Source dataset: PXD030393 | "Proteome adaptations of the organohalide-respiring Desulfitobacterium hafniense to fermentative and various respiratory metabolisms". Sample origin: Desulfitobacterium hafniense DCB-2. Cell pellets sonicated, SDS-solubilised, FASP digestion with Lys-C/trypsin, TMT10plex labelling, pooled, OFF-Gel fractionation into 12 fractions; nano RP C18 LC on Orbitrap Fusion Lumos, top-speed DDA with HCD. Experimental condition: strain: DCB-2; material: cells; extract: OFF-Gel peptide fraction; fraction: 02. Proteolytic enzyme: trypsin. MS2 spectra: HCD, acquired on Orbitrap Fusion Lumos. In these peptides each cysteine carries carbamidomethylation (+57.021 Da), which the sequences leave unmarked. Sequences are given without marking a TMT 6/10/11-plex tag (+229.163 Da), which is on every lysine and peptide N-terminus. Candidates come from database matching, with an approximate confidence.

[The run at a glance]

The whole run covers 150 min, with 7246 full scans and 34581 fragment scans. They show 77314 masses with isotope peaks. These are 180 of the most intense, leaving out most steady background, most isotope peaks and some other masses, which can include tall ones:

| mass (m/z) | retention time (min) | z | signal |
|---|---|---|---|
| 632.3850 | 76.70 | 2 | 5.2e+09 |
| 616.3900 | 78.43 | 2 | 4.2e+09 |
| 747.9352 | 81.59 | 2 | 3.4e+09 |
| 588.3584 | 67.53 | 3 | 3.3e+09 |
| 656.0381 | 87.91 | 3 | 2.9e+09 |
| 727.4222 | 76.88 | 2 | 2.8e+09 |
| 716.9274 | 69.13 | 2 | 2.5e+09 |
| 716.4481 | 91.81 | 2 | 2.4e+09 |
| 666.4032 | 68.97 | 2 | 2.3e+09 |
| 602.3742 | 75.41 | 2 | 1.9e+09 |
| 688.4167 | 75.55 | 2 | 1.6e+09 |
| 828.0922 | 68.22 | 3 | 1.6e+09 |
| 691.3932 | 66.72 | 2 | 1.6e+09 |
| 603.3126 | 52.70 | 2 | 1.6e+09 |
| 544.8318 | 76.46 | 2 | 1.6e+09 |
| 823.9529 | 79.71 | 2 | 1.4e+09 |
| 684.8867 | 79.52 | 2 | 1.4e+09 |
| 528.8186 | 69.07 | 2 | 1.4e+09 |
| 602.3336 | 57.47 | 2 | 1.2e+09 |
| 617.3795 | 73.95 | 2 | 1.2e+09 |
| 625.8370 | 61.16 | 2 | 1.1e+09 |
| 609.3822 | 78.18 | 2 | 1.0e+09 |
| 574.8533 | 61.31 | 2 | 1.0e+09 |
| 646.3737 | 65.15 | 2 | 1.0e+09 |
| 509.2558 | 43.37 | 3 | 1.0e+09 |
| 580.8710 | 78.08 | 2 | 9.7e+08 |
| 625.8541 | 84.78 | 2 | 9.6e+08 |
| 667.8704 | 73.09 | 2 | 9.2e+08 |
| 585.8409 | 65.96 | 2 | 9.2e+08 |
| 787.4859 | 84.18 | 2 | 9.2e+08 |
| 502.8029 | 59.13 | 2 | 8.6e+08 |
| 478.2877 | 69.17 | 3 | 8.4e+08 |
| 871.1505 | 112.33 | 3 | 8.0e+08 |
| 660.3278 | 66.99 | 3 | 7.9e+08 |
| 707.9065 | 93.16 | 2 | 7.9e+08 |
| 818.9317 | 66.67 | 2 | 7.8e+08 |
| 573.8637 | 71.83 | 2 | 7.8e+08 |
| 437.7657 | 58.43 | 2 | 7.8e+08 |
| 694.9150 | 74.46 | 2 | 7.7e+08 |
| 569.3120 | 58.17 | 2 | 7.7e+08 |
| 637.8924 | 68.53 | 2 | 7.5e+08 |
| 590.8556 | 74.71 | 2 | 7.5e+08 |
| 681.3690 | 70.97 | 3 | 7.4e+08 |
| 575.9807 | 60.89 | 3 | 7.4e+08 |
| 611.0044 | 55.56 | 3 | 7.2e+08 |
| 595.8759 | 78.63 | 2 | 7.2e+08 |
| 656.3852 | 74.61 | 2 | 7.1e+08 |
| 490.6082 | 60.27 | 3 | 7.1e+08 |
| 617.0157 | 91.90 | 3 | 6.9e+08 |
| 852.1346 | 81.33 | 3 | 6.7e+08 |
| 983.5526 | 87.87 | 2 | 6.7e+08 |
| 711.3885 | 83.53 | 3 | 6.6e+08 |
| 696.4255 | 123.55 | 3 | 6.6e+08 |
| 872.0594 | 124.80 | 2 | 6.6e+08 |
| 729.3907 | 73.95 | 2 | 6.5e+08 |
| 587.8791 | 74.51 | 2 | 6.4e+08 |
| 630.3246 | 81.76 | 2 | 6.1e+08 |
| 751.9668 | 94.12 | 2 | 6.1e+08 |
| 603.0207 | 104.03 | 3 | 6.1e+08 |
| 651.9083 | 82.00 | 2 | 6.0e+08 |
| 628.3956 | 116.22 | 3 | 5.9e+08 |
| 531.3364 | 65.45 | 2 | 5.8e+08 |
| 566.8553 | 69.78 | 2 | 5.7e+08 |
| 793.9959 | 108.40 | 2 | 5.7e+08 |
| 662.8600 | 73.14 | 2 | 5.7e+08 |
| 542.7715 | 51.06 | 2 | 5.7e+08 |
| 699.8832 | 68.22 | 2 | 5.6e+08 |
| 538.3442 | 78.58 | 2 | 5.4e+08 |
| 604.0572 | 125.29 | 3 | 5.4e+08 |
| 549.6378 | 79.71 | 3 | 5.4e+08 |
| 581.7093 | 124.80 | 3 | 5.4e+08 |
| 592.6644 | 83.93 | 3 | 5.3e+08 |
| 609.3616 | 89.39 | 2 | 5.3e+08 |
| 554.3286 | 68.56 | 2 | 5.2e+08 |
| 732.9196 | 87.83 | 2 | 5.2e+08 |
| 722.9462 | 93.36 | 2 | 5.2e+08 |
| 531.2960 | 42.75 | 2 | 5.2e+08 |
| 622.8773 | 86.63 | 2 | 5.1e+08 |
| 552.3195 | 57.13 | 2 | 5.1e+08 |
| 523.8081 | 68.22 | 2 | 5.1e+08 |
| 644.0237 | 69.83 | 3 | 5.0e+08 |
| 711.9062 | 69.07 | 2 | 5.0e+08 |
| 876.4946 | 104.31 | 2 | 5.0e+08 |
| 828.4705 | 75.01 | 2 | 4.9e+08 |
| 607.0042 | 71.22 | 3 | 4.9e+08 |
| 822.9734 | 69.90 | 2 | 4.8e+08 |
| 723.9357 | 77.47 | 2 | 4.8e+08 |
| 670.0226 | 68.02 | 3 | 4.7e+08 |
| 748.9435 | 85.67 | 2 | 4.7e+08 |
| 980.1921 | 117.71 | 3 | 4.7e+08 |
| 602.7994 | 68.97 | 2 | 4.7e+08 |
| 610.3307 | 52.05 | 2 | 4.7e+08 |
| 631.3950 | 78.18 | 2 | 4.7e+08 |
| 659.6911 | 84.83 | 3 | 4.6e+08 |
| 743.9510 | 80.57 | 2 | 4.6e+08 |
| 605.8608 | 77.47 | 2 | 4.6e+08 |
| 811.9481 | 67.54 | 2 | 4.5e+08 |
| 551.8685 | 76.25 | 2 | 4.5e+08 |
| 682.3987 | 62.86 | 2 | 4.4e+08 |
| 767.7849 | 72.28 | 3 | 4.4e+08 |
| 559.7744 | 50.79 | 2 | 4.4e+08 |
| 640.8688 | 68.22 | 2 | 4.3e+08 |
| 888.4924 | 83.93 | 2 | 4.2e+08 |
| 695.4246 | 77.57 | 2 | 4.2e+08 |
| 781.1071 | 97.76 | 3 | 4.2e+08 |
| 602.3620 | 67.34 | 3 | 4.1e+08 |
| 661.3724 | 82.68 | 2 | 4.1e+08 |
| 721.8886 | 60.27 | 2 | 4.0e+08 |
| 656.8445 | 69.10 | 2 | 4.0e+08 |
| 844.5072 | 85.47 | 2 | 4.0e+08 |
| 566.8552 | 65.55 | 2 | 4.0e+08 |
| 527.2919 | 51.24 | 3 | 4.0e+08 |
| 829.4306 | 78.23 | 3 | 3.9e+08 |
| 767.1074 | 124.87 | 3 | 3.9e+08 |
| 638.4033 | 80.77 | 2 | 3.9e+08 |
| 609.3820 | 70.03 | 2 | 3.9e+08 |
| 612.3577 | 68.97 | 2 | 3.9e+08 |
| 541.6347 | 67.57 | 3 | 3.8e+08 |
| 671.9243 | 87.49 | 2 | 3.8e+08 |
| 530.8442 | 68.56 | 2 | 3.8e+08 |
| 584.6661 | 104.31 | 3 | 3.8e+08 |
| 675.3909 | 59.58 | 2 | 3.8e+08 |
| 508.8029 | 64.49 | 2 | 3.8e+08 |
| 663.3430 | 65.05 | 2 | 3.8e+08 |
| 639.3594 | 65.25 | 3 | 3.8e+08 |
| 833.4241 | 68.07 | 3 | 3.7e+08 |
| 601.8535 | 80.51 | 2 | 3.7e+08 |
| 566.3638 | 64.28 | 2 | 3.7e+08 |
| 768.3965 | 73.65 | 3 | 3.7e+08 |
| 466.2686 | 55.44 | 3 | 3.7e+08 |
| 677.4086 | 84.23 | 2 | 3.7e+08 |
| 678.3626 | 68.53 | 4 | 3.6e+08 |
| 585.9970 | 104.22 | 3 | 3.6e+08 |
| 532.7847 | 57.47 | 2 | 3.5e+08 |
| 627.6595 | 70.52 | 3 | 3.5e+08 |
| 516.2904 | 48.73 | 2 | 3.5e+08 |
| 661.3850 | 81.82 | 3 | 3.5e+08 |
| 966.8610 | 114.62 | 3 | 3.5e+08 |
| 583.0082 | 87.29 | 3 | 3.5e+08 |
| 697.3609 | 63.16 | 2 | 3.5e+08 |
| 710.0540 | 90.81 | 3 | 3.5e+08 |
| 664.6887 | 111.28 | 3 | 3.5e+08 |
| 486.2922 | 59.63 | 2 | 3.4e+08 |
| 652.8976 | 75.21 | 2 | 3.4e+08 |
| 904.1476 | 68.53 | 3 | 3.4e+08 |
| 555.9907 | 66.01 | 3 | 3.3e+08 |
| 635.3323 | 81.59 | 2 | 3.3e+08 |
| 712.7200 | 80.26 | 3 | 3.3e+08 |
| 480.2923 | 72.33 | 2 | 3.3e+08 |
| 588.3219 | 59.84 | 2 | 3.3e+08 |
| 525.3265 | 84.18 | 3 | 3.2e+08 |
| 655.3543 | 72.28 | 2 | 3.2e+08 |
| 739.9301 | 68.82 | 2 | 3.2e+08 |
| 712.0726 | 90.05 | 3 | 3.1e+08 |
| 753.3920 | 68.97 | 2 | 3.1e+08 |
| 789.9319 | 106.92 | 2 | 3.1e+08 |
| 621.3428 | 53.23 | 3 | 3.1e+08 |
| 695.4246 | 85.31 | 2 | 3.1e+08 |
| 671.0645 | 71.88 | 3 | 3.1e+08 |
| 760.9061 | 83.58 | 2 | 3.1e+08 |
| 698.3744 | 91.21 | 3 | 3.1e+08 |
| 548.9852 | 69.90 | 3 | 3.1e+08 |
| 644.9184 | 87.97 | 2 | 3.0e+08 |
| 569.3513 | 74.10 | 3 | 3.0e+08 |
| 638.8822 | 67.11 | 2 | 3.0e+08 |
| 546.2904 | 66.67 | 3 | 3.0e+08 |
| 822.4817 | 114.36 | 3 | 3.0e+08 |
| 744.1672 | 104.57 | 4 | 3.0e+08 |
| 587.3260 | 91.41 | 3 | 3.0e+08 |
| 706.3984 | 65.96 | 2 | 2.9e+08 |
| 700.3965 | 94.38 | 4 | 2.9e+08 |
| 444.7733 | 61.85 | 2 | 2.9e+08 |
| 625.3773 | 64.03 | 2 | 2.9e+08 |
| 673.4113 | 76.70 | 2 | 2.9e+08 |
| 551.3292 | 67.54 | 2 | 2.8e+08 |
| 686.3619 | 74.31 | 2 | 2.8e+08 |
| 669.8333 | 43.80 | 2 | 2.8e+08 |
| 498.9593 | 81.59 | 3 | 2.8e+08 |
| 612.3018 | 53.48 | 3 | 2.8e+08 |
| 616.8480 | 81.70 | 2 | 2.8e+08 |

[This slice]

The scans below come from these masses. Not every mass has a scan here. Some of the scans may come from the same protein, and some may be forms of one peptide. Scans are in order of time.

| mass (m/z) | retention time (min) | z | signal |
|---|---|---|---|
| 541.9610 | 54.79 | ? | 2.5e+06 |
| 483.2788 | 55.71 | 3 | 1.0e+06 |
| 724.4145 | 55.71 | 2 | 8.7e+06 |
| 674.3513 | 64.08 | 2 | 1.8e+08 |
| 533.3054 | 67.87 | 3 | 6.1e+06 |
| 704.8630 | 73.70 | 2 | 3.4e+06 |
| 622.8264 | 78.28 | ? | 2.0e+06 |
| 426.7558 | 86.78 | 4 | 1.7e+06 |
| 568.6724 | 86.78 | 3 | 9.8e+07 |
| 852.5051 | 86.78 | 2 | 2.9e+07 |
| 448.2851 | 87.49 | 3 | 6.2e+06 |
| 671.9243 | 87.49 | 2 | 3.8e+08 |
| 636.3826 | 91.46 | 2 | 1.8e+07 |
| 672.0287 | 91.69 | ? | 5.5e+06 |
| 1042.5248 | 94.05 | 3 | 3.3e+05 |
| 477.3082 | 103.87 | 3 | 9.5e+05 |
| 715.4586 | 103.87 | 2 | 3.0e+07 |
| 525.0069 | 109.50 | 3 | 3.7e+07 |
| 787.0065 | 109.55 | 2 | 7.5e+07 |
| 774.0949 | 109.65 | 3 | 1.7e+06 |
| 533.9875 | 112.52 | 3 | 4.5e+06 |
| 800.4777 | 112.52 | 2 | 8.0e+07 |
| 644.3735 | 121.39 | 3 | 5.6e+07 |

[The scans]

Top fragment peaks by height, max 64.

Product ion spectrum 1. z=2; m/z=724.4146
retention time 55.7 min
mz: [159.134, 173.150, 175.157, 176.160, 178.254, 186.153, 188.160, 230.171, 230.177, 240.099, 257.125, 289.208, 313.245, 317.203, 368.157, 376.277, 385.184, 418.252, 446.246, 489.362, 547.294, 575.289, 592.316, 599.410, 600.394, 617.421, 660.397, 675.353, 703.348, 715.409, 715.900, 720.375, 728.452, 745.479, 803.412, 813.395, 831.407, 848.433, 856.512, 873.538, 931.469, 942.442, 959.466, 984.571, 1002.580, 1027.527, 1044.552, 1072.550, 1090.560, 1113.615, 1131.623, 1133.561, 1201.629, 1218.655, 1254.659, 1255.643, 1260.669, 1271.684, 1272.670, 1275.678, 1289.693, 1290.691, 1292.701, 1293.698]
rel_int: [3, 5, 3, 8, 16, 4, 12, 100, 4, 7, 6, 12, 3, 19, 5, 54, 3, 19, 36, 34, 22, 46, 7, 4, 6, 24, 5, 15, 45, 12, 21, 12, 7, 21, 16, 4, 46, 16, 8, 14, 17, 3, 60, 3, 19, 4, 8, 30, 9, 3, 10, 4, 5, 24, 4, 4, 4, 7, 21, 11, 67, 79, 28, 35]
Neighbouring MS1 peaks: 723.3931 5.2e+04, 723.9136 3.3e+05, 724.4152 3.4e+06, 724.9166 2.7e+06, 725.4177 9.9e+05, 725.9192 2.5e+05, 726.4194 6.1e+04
What it could be:
  SEEQQQLK	99%
Protein: Secretion protein HlyD family protein (Dhaf_2016, B8FRD8)
Marked peaks:
m/z 230.171: cleaved tag
m/z 257.125: internal QQ
m/z 289.208: a1
m/z 317.203: b1
m/z 376.277: y1
m/z 385.184: internal QQQ
m/z 418.252: a2
m/z 446.246: b2
m/z 489.362: y2
m/z 547.294: a3
m/z 575.289: b3
m/z 599.410: y3-H2O
m/z 600.394: y3-NH3
m/z 617.421: y3
m/z 675.353: a4
m/z 703.348: b4
m/z 715.409: precursor-H2O++
m/z 715.900: precursor-NH3++
m/z 728.452: y4-NH3
m/z 745.479: y4
m/z 803.412: a5
m/z 813.395: b5-H2O
m/z 831.407: b5
m/z 856.512: y5-NH3
m/z 873.538: y5
m/z 931.469: a6
m/z 942.442: b6-NH3
m/z 959.466: b6
m/z 984.571: y6-H2O
m/z 1002.580: y6
m/z 1044.552: a7
m/z 1072.550: b7
m/z 1113.615: y7-H2O
m/z 1131.623: y7

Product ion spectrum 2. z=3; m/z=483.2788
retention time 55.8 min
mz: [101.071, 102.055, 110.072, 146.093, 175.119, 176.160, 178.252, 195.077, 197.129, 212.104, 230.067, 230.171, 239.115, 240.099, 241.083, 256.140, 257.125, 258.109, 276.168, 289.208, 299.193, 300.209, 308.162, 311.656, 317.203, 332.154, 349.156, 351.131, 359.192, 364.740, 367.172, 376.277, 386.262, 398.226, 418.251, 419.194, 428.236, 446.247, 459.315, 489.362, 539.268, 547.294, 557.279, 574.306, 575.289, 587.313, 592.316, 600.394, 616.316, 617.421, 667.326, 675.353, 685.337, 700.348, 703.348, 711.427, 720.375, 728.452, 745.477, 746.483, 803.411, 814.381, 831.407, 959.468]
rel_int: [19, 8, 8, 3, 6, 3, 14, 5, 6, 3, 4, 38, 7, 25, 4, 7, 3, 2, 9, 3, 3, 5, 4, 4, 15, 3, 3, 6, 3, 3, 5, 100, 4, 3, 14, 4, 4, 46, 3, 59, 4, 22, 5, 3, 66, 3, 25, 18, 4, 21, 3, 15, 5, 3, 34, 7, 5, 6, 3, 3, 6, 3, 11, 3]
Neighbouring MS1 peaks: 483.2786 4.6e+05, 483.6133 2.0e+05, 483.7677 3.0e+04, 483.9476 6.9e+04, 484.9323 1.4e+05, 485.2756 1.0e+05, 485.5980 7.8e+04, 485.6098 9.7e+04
Same neutral mass as scan 1, in a different charge state and at about the same time. The peaks in common include that scan's b3, b4, b5, b6, y1, y2, y3 and y4.
What it could be:
  SEEQQQLK	99%
Protein: Secretion protein HlyD family protein (Dhaf_2016, B8FRD8)
Marked peaks:
m/z 101.071: imm Q
m/z 102.055: imm E
m/z 230.171: cleaved tag
m/z 240.099: internal EQ-H2O
m/z 257.125: internal QQ
m/z 258.109: internal EQ
m/z 289.208: a1
m/z 317.203: b1
m/z 376.277: y1
m/z 418.251: a2
m/z 428.236: b2-H2O
m/z 446.247: b2
m/z 489.362: y2
m/z 547.294: a3
m/z 557.279: b3-H2O
m/z 575.289: b3
m/z 600.394: y3-NH3
m/z 617.421: y3
m/z 675.353: a4
m/z 685.337: b4-H2O
m/z 703.348: b4
m/z 728.452: y4-NH3
m/z 745.477: y4
m/z 803.411: a5
m/z 814.381: b5-NH3
m/z 831.407: b5
m/z 959.468: b6

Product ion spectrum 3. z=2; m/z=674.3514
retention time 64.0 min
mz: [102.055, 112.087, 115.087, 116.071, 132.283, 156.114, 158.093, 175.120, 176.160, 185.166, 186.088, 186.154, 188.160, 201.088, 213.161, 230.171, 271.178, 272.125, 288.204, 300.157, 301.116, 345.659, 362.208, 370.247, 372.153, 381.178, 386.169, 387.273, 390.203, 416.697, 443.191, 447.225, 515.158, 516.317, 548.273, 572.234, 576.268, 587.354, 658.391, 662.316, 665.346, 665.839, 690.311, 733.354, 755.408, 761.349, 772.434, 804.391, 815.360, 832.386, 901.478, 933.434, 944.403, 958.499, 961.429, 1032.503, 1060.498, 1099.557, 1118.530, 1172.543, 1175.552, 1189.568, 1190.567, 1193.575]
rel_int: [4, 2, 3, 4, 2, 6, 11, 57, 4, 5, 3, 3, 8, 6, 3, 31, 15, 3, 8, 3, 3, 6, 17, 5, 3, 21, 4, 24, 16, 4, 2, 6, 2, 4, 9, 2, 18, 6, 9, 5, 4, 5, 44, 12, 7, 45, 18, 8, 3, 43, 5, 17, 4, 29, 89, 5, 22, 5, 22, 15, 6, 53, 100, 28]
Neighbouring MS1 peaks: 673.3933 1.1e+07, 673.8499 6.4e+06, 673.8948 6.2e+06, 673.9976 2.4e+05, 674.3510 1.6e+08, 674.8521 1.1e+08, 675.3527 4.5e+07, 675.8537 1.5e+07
What it could be:
  CGENAAEVLR	99%
Protein: Dinitrogenase iron-molybdenum cofactor biosynthesis protein (Dhaf_1982, B8FRA7)
Marked peaks:
m/z 102.055: imm E
m/z 112.087: imm R-NH3
m/z 158.093: y1-NH3
m/z 175.120: y1
m/z 185.166: internal VL-CO
m/z 186.088: internal NA
m/z 201.088: internal AE
m/z 213.161: internal VL
m/z 230.171: cleaved tag
m/z 271.178: y2-NH3
m/z 272.125: internal AAE
m/z 288.204: y2
m/z 300.157: internal AEV
m/z 301.116: internal GEN
m/z 362.208: a1
m/z 370.247: y3-NH3
m/z 372.153: internal GENA
m/z 386.169: internal ENAA
m/z 387.273: y3
m/z 390.203: b1
m/z 447.225: b2
m/z 516.317: y4
m/z 548.273: a3
m/z 576.268: b3
m/z 587.354: y5
m/z 658.391: y6
m/z 662.316: a4
m/z 665.346: precursor-H2O++
m/z 665.839: precursor-NH3++
m/z 690.311: b4
m/z 733.354: a5
m/z 755.408: y7-NH3
m/z 761.349: b5
m/z 772.434: y7
m/z 804.391: a6
m/z 815.360: b6-NH3
m/z 832.386: b6
m/z 901.478: y8
m/z 933.434: a7
m/z 944.403: b7-NH3
m/z 958.499: y9
m/z 961.429: b7
m/z 1032.503: a8
m/z 1060.498: b8

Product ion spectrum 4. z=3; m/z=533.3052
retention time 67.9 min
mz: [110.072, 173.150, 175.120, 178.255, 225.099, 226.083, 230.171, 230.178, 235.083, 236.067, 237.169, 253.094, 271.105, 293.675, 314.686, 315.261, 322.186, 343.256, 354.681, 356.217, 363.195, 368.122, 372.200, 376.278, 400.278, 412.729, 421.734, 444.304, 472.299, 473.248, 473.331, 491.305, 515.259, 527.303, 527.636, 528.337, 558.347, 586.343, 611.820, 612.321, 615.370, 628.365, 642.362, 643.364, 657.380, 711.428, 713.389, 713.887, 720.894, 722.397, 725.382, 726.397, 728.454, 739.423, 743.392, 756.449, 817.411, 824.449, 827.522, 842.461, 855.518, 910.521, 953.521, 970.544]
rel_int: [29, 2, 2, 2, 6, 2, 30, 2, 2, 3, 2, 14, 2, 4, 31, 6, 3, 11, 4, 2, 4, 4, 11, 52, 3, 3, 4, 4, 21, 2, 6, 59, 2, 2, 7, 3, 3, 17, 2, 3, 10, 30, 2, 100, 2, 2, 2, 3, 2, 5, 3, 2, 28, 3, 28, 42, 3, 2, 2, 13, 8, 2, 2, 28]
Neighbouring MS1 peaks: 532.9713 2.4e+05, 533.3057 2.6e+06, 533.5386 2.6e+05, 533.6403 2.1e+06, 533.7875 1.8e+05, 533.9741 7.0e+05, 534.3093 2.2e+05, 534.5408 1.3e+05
What it could be:
  LENGIVDHDK	99%
Protein: Dimethylsulfoxide reductase, chain B (Dhaf_1949, B8FR74)
Marked peaks:
m/z 110.072: imm H
m/z 225.099: internal DH-CO
m/z 230.171: cleaved tag
m/z 253.094: internal DH
m/z 314.686: y3++
m/z 315.261: a1
m/z 343.256: b1
m/z 363.195: y4-H2O++
m/z 368.122: internal DHD
m/z 372.200: y4++
m/z 376.278: y1
m/z 412.729: y5-H2O++
m/z 421.734: y5++
m/z 444.304: a2
m/z 472.299: b2
m/z 491.305: y2
m/z 527.303: precursor-H2O+++
m/z 558.347: a3
m/z 586.343: b3
m/z 611.820: b9++
m/z 612.321: b9++ isotope
m/z 615.370: a4
m/z 628.365: y3
m/z 643.364: b4
m/z 725.382: y4-H2O
m/z 728.454: a5
m/z 739.423: b5-NH3
m/z 743.392: y4
m/z 756.449: b5
m/z 824.449: y5-H2O
m/z 827.522: a6
m/z 842.461: y5
m/z 855.518: b6
m/z 953.521: b7-NH3
m/z 970.544: b7

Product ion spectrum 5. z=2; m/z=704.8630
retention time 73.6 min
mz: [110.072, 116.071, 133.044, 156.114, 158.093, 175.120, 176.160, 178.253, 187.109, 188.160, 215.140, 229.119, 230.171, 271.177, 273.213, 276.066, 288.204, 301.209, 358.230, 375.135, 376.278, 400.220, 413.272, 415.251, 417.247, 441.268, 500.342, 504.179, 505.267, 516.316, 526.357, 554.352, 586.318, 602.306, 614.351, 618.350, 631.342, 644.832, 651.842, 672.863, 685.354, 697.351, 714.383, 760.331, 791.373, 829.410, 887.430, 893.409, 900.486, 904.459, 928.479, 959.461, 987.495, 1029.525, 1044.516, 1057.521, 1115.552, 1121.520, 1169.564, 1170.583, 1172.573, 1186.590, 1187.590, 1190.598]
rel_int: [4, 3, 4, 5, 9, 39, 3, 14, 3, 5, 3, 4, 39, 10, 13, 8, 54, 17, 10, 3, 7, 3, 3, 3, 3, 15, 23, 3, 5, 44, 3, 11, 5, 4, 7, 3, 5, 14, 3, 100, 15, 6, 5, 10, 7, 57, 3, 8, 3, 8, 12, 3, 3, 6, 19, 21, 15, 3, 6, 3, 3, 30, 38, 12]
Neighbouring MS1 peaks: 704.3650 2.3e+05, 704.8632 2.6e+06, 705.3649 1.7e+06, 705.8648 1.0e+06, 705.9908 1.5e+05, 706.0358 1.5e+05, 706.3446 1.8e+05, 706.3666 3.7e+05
What it could be:
  AGM[Oxidation]ICDVELR	99%
Protein: Secretion protein HlyD family protein (Dhaf_2016, B8FRD8)
Marked peaks:
m/z 133.044: imm C(cam)
m/z 158.093: y1-NH3
m/z 175.120: y1
m/z 230.171: cleaved tag
m/z 271.177: y2-NH3
m/z 273.213: a1
m/z 288.204: y2
m/z 301.209: b1
m/z 358.230: b2
m/z 375.135: internal CDV
m/z 400.220: y3-NH3
m/z 417.247: y3
m/z 441.268: b3-CH4SO
m/z 504.179: internal CDVE
m/z 505.267: b3
m/z 516.316: y4
m/z 554.352: b4-CH4SO
m/z 618.350: b4
m/z 631.342: y5
m/z 672.863: precursor-CH4SO++
m/z 714.383: b5-CH4SO
m/z 791.373: y6
m/z 829.410: b6-CH4SO
m/z 887.430: y7-NH3
m/z 893.409: b6
m/z 904.459: y7
m/z 928.479: b7-CH4SO
m/z 987.495: y8-CH4SO
m/z 1044.516: y9-CH4SO
m/z 1057.521: b8-CH4SO
m/z 1121.520: b8

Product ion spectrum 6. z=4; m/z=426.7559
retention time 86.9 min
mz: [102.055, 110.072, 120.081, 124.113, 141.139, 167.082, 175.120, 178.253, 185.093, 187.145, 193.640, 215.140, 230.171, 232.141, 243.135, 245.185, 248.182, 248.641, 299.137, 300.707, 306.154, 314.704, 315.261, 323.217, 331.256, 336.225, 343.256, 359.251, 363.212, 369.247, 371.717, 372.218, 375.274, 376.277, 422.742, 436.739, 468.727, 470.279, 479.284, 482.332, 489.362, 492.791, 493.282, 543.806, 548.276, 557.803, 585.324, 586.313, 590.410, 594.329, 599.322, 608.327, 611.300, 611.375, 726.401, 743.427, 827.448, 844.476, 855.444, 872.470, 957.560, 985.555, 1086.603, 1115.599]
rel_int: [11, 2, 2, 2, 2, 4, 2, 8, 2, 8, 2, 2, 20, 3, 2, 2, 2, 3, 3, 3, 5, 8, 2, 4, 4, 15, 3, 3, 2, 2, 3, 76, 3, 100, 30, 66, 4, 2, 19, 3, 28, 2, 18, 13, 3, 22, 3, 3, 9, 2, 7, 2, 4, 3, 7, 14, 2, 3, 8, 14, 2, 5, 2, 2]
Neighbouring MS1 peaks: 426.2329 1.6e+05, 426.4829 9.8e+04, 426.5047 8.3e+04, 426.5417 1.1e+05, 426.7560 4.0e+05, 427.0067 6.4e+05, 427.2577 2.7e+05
What it could be:
  RLEDELETLK	99%
Protein: Transcription elongation factor GreA (greA, B8FZE7)
Marked peaks:
m/z 102.055: imm E
m/z 187.145: internal TL-CO
m/z 193.640: b1++
m/z 215.140: internal TL
m/z 230.171: cleaved tag
m/z 243.135: internal LE
m/z 245.185: y2++
m/z 314.704: b3++
m/z 359.251: y1-NH3
m/z 363.212: b4-H2O++
m/z 372.218: b4++
m/z 376.277: y1
m/z 436.739: b5++
m/z 482.332: b2-NH3
m/z 489.362: y2
m/z 493.282: b6++
m/z 557.803: b7++
m/z 590.410: y3
m/z 594.329: y8-H2O++
m/z 599.322: b8-H2O++
m/z 608.327: b8++
m/z 611.375: b3-NH3
m/z 726.401: b4-NH3
m/z 743.427: b4
m/z 844.476: a5
m/z 855.444: b5-NH3
m/z 872.470: b5
m/z 957.560: a6
m/z 985.555: b6

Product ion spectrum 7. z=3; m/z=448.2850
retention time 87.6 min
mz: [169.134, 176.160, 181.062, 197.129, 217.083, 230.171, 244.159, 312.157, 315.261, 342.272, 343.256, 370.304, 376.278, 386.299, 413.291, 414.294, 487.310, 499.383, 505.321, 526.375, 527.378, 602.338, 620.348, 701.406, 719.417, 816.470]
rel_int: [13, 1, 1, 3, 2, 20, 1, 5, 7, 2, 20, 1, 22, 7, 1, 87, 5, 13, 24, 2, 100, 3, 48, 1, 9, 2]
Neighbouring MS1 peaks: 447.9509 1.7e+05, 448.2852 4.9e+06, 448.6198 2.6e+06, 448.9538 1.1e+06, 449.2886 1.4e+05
What it could be:
  IAIPVDEK	99%
Protein: Dinitrogenase iron-molybdenum cofactor biosynthesis protein (Dhaf_1982, B8FRA7)
Marked peaks:
m/z 169.134: internal PV-CO
m/z 197.129: internal PV
m/z 230.171: cleaved tag
m/z 244.159: y2-H2O++
m/z 312.157: internal PVD
m/z 315.261: a1
m/z 343.256: b1
m/z 376.278: y1
m/z 386.299: a2
m/z 414.294: b2
m/z 487.310: y2-H2O
m/z 499.383: a3
m/z 505.321: y2
m/z 527.378: b3
m/z 602.338: y3-H2O
m/z 620.348: y3
m/z 701.406: y4-H2O
m/z 719.417: y4
m/z 816.470: y5

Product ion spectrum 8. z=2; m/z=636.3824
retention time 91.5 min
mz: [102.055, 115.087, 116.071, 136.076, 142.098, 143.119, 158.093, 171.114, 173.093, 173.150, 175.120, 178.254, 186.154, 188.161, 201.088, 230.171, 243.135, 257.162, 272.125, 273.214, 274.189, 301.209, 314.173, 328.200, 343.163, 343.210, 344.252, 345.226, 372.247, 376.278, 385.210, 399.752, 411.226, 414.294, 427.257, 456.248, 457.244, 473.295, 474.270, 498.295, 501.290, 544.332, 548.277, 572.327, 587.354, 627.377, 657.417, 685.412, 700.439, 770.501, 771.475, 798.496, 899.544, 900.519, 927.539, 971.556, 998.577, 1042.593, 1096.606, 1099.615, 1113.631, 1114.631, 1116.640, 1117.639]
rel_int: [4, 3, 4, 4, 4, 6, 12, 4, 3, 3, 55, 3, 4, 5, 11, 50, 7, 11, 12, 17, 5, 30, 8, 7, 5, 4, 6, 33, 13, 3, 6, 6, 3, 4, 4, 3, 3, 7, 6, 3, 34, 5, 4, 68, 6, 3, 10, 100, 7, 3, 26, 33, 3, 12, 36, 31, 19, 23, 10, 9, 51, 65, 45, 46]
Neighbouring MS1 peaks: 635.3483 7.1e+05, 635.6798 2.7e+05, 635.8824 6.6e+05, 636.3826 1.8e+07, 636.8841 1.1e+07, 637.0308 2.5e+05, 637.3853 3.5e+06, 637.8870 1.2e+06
What it could be:
  AAEALIEAVR	99%
Protein: Monogalactosyldiacylglycerol synthase (Dhaf_4379, B8FVI2)
Marked peaks:
m/z 102.055: imm E
m/z 143.119: internal AV-CO
m/z 158.093: y1-NH3
m/z 171.114: internal AV
m/z 173.093: internal AE-CO
m/z 175.120: y1
m/z 201.088: internal AE
m/z 230.171: cleaved tag
m/z 243.135: internal IE
m/z 257.162: y2-NH3
m/z 272.125: internal AEA
m/z 273.214: a1
m/z 274.189: y2
m/z 301.209: b1
m/z 314.173: internal EAL
m/z 328.200: y3-NH3
m/z 344.252: a2
m/z 345.226: y3
m/z 372.247: b2
m/z 385.210: internal AEAL
m/z 427.257: internal EALI
m/z 457.244: y4-NH3
m/z 473.295: a3
m/z 474.270: y4
m/z 501.290: b3
m/z 544.332: a4
m/z 572.327: b4
m/z 587.354: y5
m/z 627.377: precursor-H2O++
m/z 657.417: a5
m/z 685.412: b5
m/z 700.439: y6
m/z 770.501: a6
m/z 771.475: y7
m/z 798.496: b6
m/z 899.544: a7
m/z 900.519: y8
m/z 927.539: b7
m/z 971.556: y9
m/z 998.577: b8

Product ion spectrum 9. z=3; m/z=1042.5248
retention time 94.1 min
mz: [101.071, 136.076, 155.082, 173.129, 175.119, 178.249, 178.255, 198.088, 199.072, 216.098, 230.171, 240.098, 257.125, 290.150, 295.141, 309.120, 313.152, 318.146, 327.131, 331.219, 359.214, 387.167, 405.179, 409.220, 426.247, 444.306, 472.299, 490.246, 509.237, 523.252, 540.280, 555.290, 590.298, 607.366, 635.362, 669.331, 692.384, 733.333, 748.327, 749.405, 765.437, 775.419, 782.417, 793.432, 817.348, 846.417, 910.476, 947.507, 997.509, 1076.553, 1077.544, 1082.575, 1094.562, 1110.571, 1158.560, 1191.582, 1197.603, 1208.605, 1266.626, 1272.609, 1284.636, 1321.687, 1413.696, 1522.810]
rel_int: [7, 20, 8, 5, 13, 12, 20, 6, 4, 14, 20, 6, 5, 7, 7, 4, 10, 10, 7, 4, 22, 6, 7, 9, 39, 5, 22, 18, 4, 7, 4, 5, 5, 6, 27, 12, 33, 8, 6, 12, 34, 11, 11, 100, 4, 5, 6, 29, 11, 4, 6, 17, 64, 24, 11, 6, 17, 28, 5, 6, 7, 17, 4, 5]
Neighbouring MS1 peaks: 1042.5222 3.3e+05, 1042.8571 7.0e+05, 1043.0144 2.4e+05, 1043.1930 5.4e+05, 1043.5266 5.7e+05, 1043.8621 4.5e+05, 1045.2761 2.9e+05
What it could be:
  ELYGTPGYSSQQSLLNPSQLNEPAM[Oxidation]R	99%
Protein: Peptidoglycan glycosyltransferase (Dhaf_2771, B8FX76)
Marked peaks:
m/z 101.071: imm Q
m/z 136.076: imm Y
m/z 155.082: internal PG
m/z 175.119: y1
m/z 198.088: internal SQ-H2O
m/z 216.098: internal SQ
m/z 230.171: cleaved tag
m/z 257.125: internal QQ
m/z 295.141: internal PSQ-H2O
m/z 313.152: internal PSQ
m/z 318.146: internal PGY
m/z 331.219: a1
m/z 359.214: b1
m/z 405.179: internal PGYS
m/z 426.247: y4-CH4SO
m/z 444.306: a2
m/z 472.299: b2
m/z 490.246: y4
m/z 540.280: internal PSQLN
m/z 555.290: y5-CH4SO
m/z 607.366: a3
m/z 635.362: b3
m/z 669.331: y6-CH4SO
m/z 692.384: b4
m/z 733.333: y6
m/z 765.437: a5
m/z 775.419: b5-H2O
m/z 782.417: y7-CH4SO
m/z 793.432: b5
m/z 846.417: y7
m/z 910.476: y8-CH4SO
m/z 947.507: b7
m/z 997.509: y9-CH4SO
m/z 1082.575: a8
m/z 1094.562: y10-CH4SO
m/z 1110.571: b8
m/z 1158.560: y10
m/z 1197.603: b9
m/z 1208.605: y11-CH4SO
m/z 1266.626: b10-H2O
m/z 1272.609: y11
m/z 1284.636: b10
m/z 1321.687: y12-CH4SO

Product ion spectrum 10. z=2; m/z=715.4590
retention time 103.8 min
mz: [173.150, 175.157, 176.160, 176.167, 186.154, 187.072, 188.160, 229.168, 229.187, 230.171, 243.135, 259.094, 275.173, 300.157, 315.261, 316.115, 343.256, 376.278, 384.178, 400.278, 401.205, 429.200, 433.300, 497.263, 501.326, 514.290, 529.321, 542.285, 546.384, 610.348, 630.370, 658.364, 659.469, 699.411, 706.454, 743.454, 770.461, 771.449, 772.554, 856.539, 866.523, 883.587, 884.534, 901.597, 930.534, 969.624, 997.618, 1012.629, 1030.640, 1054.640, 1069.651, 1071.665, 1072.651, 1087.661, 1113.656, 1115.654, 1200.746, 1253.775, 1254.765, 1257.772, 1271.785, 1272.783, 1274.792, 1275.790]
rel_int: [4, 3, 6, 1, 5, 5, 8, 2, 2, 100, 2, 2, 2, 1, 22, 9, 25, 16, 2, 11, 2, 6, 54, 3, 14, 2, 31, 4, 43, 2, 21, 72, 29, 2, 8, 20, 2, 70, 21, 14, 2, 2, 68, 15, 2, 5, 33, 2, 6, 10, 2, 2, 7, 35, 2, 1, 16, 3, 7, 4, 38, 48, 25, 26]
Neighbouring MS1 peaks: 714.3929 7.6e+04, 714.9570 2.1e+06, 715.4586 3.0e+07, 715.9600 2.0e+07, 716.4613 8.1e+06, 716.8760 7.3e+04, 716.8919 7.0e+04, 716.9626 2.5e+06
What it could be:
  LGEELLLGK	99%
Protein: Ribonuclease 3 (rnc, B8FRR9)
Marked peaks:
m/z 187.072: internal GE
m/z 230.171: cleaved tag
m/z 243.135: internal EL
m/z 259.094: internal EE
m/z 315.261: a1
m/z 316.115: internal GEE
m/z 343.256: b1
m/z 376.278: y1
m/z 400.278: b2
m/z 429.200: internal GEEL
m/z 433.300: y2
m/z 501.326: a3
m/z 529.321: b3
m/z 546.384: y3
m/z 630.370: a4
m/z 658.364: b4
m/z 659.469: y4
m/z 706.454: precursor-H2O++
m/z 743.454: a5
m/z 771.449: b5
m/z 772.554: y5
m/z 856.539: a6
m/z 866.523: b6-H2O
m/z 883.587: y6-H2O
m/z 884.534: b6
m/z 901.597: y6
m/z 969.624: a7
m/z 997.618: b7
m/z 1012.629: y7-H2O
m/z 1030.640: y7
m/z 1054.640: b8
m/z 1069.651: y8-H2O
m/z 1087.661: y8

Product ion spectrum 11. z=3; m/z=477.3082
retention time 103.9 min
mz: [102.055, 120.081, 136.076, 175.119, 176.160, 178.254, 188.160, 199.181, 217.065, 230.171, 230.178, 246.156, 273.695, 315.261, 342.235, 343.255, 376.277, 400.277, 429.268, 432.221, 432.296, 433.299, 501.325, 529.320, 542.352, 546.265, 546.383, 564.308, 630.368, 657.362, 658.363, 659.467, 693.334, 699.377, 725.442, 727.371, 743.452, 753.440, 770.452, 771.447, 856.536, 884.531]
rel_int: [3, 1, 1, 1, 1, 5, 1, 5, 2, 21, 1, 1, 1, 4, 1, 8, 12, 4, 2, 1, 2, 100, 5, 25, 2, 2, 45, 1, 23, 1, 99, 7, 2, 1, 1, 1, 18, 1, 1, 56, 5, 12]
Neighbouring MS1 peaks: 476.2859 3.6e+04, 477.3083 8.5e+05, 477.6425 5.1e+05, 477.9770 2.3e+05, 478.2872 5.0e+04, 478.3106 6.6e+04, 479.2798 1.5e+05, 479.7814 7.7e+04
The same neutral mass as scan 10, at another charge and at about the same time. Recurring here: that scan's b3, b4, b5, b6, y1, y2, y3 and y4.
What it could be:
  LGEELLLGK	99%
Protein: Ribonuclease 3 (rnc, B8FRR9)
Marked peaks:
m/z 102.055: imm E
m/z 230.171: cleaved tag
m/z 273.695: y3++
m/z 315.261: a1
m/z 343.255: b1
m/z 376.277: y1
m/z 400.277: b2
m/z 433.299: y2
m/z 501.325: a3
m/z 529.320: b3
m/z 546.383: y3
m/z 630.368: a4
m/z 658.363: b4
m/z 659.467: y4
m/z 743.452: a5
m/z 753.440: b5-H2O
m/z 771.447: b5
m/z 856.536: a6
m/z 884.531: b6

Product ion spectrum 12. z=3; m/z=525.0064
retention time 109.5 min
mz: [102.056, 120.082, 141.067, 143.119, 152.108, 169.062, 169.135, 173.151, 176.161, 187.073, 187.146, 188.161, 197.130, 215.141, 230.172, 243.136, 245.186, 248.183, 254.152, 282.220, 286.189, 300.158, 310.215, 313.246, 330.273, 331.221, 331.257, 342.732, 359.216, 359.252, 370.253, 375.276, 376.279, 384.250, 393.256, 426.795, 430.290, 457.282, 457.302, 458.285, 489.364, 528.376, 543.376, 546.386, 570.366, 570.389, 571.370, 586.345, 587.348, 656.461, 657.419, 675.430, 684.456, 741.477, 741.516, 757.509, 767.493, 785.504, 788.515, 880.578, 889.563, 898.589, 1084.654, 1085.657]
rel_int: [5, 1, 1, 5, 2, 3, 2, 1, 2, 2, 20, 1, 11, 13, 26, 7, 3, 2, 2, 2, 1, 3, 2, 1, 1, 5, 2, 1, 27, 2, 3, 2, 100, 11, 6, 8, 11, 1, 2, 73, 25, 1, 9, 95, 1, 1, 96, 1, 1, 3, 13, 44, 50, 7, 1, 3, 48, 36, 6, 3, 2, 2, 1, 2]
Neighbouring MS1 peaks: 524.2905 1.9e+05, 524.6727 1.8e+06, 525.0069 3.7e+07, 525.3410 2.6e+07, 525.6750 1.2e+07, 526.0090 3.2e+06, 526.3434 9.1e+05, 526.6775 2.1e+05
What it could be:
  EVILTIEGLK	99%
Protein: Transcription elongation factor GreA (greA, B8FZE7)
Marked peaks:
m/z 102.056: imm E
m/z 169.062: internal EG-H2O
m/z 187.073: internal EG
m/z 187.146: internal LT-CO
m/z 197.130: internal LT-H2O
m/z 215.141: internal LT
m/z 230.172: cleaved tag
m/z 243.136: internal IE
m/z 245.186: y2++
m/z 300.158: internal IEG
m/z 331.221: a1
m/z 359.216: b1
m/z 359.252: y1-NH3
m/z 376.279: y1
m/z 430.290: a2
m/z 458.285: b2
m/z 489.364: y2
m/z 528.376: y3-H2O
m/z 543.376: a3
m/z 546.386: y3
m/z 571.370: b3
m/z 656.461: a4
m/z 657.419: y4-H2O
m/z 675.430: y4
m/z 684.456: b4
m/z 757.509: a5
m/z 767.493: b5-H2O
m/z 785.504: b5
m/z 788.515: y5
m/z 880.578: b6-H2O
m/z 889.563: y6
m/z 898.589: b6
m/z 1084.654: b8
m/z 1085.657: b8 isotope

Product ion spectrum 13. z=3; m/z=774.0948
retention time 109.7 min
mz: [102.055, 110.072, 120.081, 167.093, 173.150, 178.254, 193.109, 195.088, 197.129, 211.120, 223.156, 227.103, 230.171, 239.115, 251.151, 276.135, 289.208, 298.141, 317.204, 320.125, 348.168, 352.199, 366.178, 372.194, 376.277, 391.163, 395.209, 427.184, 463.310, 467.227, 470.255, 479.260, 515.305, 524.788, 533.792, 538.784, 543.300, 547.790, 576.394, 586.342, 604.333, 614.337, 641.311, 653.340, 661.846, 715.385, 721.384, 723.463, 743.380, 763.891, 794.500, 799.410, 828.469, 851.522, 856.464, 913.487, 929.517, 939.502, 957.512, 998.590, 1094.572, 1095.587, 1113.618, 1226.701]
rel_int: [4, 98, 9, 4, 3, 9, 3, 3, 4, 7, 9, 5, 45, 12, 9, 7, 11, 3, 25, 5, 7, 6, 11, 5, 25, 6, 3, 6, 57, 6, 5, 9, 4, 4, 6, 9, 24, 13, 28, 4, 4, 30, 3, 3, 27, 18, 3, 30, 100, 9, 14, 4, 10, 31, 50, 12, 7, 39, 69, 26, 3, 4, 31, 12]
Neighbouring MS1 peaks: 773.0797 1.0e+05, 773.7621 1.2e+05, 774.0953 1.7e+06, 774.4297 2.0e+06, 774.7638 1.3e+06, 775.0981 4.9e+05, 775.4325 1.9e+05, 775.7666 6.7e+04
What it could be:
  SPEAEITHLDFGAFISK	99%
Protein: Monogalactosyldiacylglycerol synthase (Dhaf_4379, B8FVI2)
Marked peaks:
m/z 102.055: imm E
m/z 110.072: imm H
m/z 120.081: imm F
m/z 211.120: internal TH-CO
m/z 223.156: y2-H2O++
m/z 227.103: internal PE
m/z 230.171: cleaved tag
m/z 239.115: internal TH
m/z 251.151: internal HL
m/z 276.135: internal FGA
m/z 289.208: a1
m/z 298.141: internal PEA
m/z 317.204: b1
m/z 320.125: internal DFG
m/z 352.199: internal ITH
m/z 366.178: internal HLD
m/z 376.277: y1
m/z 391.163: internal DFGA
m/z 427.184: internal PEAE
m/z 463.310: y2
m/z 467.227: internal THLD
m/z 515.305: a3
m/z 538.784: b8-H2O++
m/z 543.300: b3
m/z 547.790: b8++
m/z 576.394: y3
m/z 586.342: a4
m/z 604.333: b9++
m/z 614.337: b4
m/z 661.846: b10++
m/z 715.385: a5
m/z 723.463: y4
m/z 743.380: b5
m/z 763.891: b12++
m/z 794.500: y5
m/z 799.410: b13++
m/z 828.469: a6
m/z 851.522: y6
m/z 856.464: b6
m/z 929.517: a7
m/z 939.502: b7-H2O
m/z 957.512: b7
m/z 998.590: y7
m/z 1094.572: b8
m/z 1113.618: y8
m/z 1226.701: y9

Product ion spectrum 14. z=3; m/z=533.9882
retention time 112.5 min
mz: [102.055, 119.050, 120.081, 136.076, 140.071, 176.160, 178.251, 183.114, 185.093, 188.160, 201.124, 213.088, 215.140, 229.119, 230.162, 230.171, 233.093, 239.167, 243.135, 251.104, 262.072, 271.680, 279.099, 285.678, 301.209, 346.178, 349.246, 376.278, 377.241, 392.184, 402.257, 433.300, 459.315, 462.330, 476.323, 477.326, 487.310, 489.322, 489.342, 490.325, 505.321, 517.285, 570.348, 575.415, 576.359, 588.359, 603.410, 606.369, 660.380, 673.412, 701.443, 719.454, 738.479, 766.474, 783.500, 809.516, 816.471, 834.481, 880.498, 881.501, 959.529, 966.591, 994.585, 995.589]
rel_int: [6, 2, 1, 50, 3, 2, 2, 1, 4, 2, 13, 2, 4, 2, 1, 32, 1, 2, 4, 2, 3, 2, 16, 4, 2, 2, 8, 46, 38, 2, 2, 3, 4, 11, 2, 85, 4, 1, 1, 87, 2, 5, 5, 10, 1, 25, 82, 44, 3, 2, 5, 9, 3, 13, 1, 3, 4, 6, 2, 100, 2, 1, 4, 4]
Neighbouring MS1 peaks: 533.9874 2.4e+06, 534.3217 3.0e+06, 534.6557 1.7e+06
What it could be:
  FLIYDLETK	99%
Protein: Dinitrogenase iron-molybdenum cofactor biosynthesis protein (Dhaf_1982, B8FRA7)
Marked peaks:
m/z 102.055: imm E
m/z 120.081: imm F
m/z 136.076: imm Y
m/z 201.124: internal DL-CO
m/z 215.140: internal LE-CO
m/z 229.119: internal DL
m/z 230.162: y2-H2O++
m/z 230.171: cleaved tag
m/z 239.167: y2++
m/z 243.135: internal LE
m/z 251.104: internal YD-CO
m/z 279.099: internal YD
m/z 349.246: a1
m/z 376.278: y1
m/z 377.241: b1
m/z 392.184: internal IYD
m/z 459.315: y2-H2O
m/z 462.330: a2
m/z 477.326: y2
m/z 490.325: b2
m/z 575.415: a3
m/z 588.359: y3-H2O
m/z 603.410: b3
m/z 606.369: y3
m/z 701.443: y4-H2O
m/z 719.454: y4
m/z 738.479: a4
m/z 766.474: b4
m/z 816.471: y5-H2O
m/z 834.481: y5
m/z 881.501: b5
m/z 966.591: a6
m/z 994.585: b6
m/z 995.589: b6 isotope

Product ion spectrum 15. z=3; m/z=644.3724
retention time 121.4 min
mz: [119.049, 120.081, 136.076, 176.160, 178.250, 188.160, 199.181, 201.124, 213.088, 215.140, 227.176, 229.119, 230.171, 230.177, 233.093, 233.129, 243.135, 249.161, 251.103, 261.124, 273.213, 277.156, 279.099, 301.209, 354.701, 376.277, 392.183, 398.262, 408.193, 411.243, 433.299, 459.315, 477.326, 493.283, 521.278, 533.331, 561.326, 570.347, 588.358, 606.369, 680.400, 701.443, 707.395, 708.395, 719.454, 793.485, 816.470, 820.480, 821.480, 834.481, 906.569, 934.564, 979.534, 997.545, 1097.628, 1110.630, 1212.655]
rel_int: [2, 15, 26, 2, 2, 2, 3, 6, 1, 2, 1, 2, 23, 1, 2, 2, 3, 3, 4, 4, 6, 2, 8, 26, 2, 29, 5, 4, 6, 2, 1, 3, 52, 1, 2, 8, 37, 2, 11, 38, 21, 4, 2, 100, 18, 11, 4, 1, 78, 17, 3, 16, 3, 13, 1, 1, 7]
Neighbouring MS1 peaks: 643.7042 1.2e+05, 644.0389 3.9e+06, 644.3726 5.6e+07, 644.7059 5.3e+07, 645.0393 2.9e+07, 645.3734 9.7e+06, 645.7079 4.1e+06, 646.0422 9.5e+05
Against scan 14, the neutral mass is about 331.15 Da heavier. Recurring here: that scan's y1, y2, y3, y4 and y5. Moved by the same mass: that scan's b1 to 708.395 (b4 here), b2 to 821.480 (b5 here), b3 to 934.564 (b6 here), b4 to 1097.628 (b7 here), b5 to 1212.655 (b8 here).
What it could be:
  APYFLIYDLETK	99%
Protein: Dinitrogenase iron-molybdenum cofactor biosynthesis protein (Dhaf_1982, B8FRA7)
Marked peaks:
m/z 120.081: imm F
m/z 136.076: imm Y
m/z 199.181: internal LI-CO
m/z 201.124: internal DL-CO
m/z 215.140: internal LE-CO
m/z 227.176: internal LI
m/z 229.119: internal DL
m/z 230.171: cleaved tag
m/z 233.129: internal PY-CO
m/z 243.135: internal LE
m/z 249.161: internal IY-CO
m/z 251.103: internal YD-CO
m/z 261.124: internal PY
m/z 273.213: a1
m/z 277.156: internal IY
m/z 279.099: internal YD
m/z 301.209: b1
m/z 376.277: y1
m/z 392.183: internal IYD
m/z 398.262: b2
m/z 408.193: internal PYF
m/z 459.315: y2-H2O
m/z 477.326: y2
m/z 521.278: internal PYFL
m/z 533.331: a3
m/z 561.326: b3
m/z 588.358: y3-H2O
m/z 606.369: y3
m/z 680.400: a4
m/z 701.443: y4-H2O
m/z 708.395: b4
m/z 719.454: y4
m/z 793.485: a5
m/z 816.470: y5-H2O
m/z 821.480: b5
m/z 834.481: y5
m/z 906.569: a6
m/z 934.564: b6
m/z 979.534: y6-H2O
m/z 997.545: y6
m/z 1097.628: b7
m/z 1110.630: y7
m/z 1212.655: b8

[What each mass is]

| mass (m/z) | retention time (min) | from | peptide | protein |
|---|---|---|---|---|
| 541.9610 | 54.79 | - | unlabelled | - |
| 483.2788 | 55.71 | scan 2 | SEEQQQLK | Secretion protein HlyD family protein (B8FRD8) |
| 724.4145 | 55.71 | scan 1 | SEEQQQLK | Secretion protein HlyD family protein (B8FRD8) |
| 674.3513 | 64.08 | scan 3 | CGENAAEVLR | Dinitrogenase iron-molybdenum cofactor biosynthesis protein (B8FRA7) |
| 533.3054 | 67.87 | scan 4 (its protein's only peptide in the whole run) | LENGIVDHDK | Dimethylsulfoxide reductase, chain B (B8FR74) (rests on one peptide) |
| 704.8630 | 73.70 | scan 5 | AGM[Oxidation]ICDVELR | Secretion protein HlyD family protein (B8FRD8) |
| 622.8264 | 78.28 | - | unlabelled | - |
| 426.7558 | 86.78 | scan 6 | RLEDELETLK | greA |
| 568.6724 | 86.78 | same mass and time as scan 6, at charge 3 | RLEDELETLK | greA |
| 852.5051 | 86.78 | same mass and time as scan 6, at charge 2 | RLEDELETLK | greA |
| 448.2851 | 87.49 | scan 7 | IAIPVDEK | Dinitrogenase iron-molybdenum cofactor biosynthesis protein (B8FRA7) |
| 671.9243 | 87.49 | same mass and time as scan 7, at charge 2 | IAIPVDEK | Dinitrogenase iron-molybdenum cofactor biosynthesis protein (B8FRA7) |
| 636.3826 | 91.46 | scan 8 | AAEALIEAVR | Monogalactosyldiacylglycerol synthase (B8FVI2) |
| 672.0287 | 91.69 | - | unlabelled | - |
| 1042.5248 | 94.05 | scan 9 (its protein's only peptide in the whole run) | ELYGTPGYSSQQSLLNPSQLNEPAM[Oxidation]R | Peptidoglycan glycosyltransferase (B8FX76) (rests on one peptide) |
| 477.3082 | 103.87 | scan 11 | LGEELLLGK | rnc |
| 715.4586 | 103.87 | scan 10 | LGEELLLGK | rnc |
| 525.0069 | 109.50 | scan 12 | EVILTIEGLK | greA |
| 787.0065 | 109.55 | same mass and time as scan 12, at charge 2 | EVILTIEGLK | greA |
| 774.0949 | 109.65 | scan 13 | SPEAEITHLDFGAFISK | Monogalactosyldiacylglycerol synthase (B8FVI2) |
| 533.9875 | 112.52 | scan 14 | FLIYDLETK | Dinitrogenase iron-molybdenum cofactor biosynthesis protein (B8FRA7) |
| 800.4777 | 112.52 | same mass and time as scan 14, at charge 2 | FLIYDLETK | Dinitrogenase iron-molybdenum cofactor biosynthesis protein (B8FRA7) |
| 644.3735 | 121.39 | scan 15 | APYFLIYDLETK | Dinitrogenase iron-molybdenum cofactor biosynthesis protein (B8FRA7) |

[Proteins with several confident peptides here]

- Scans 1, 2 and 5: 2 peptides of Secretion protein HlyD family protein (Dhaf_2016, B8FRD8). These scans cover residues 7-14 and 508-517 of its 517 residues.
- Scans 3, 7, 14 and 15: 4 peptides of Dinitrogenase iron-molybdenum cofactor biosynthesis protein (Dhaf_1982, B8FRA7). These scans cover residues 3-10, 23-34 and 71-80 of its 122 residues.
- Scans 6 and 12: 2 peptides of Transcription elongation factor GreA (greA, B8FZE7). These scans cover residues 5-24 of its 156 residues.
- Scans 8 and 13: 2 peptides of Monogalactosyldiacylglycerol synthase (Dhaf_4379, B8FVI2). These scans cover residues 20-29 and 32-48 of its 372 residues.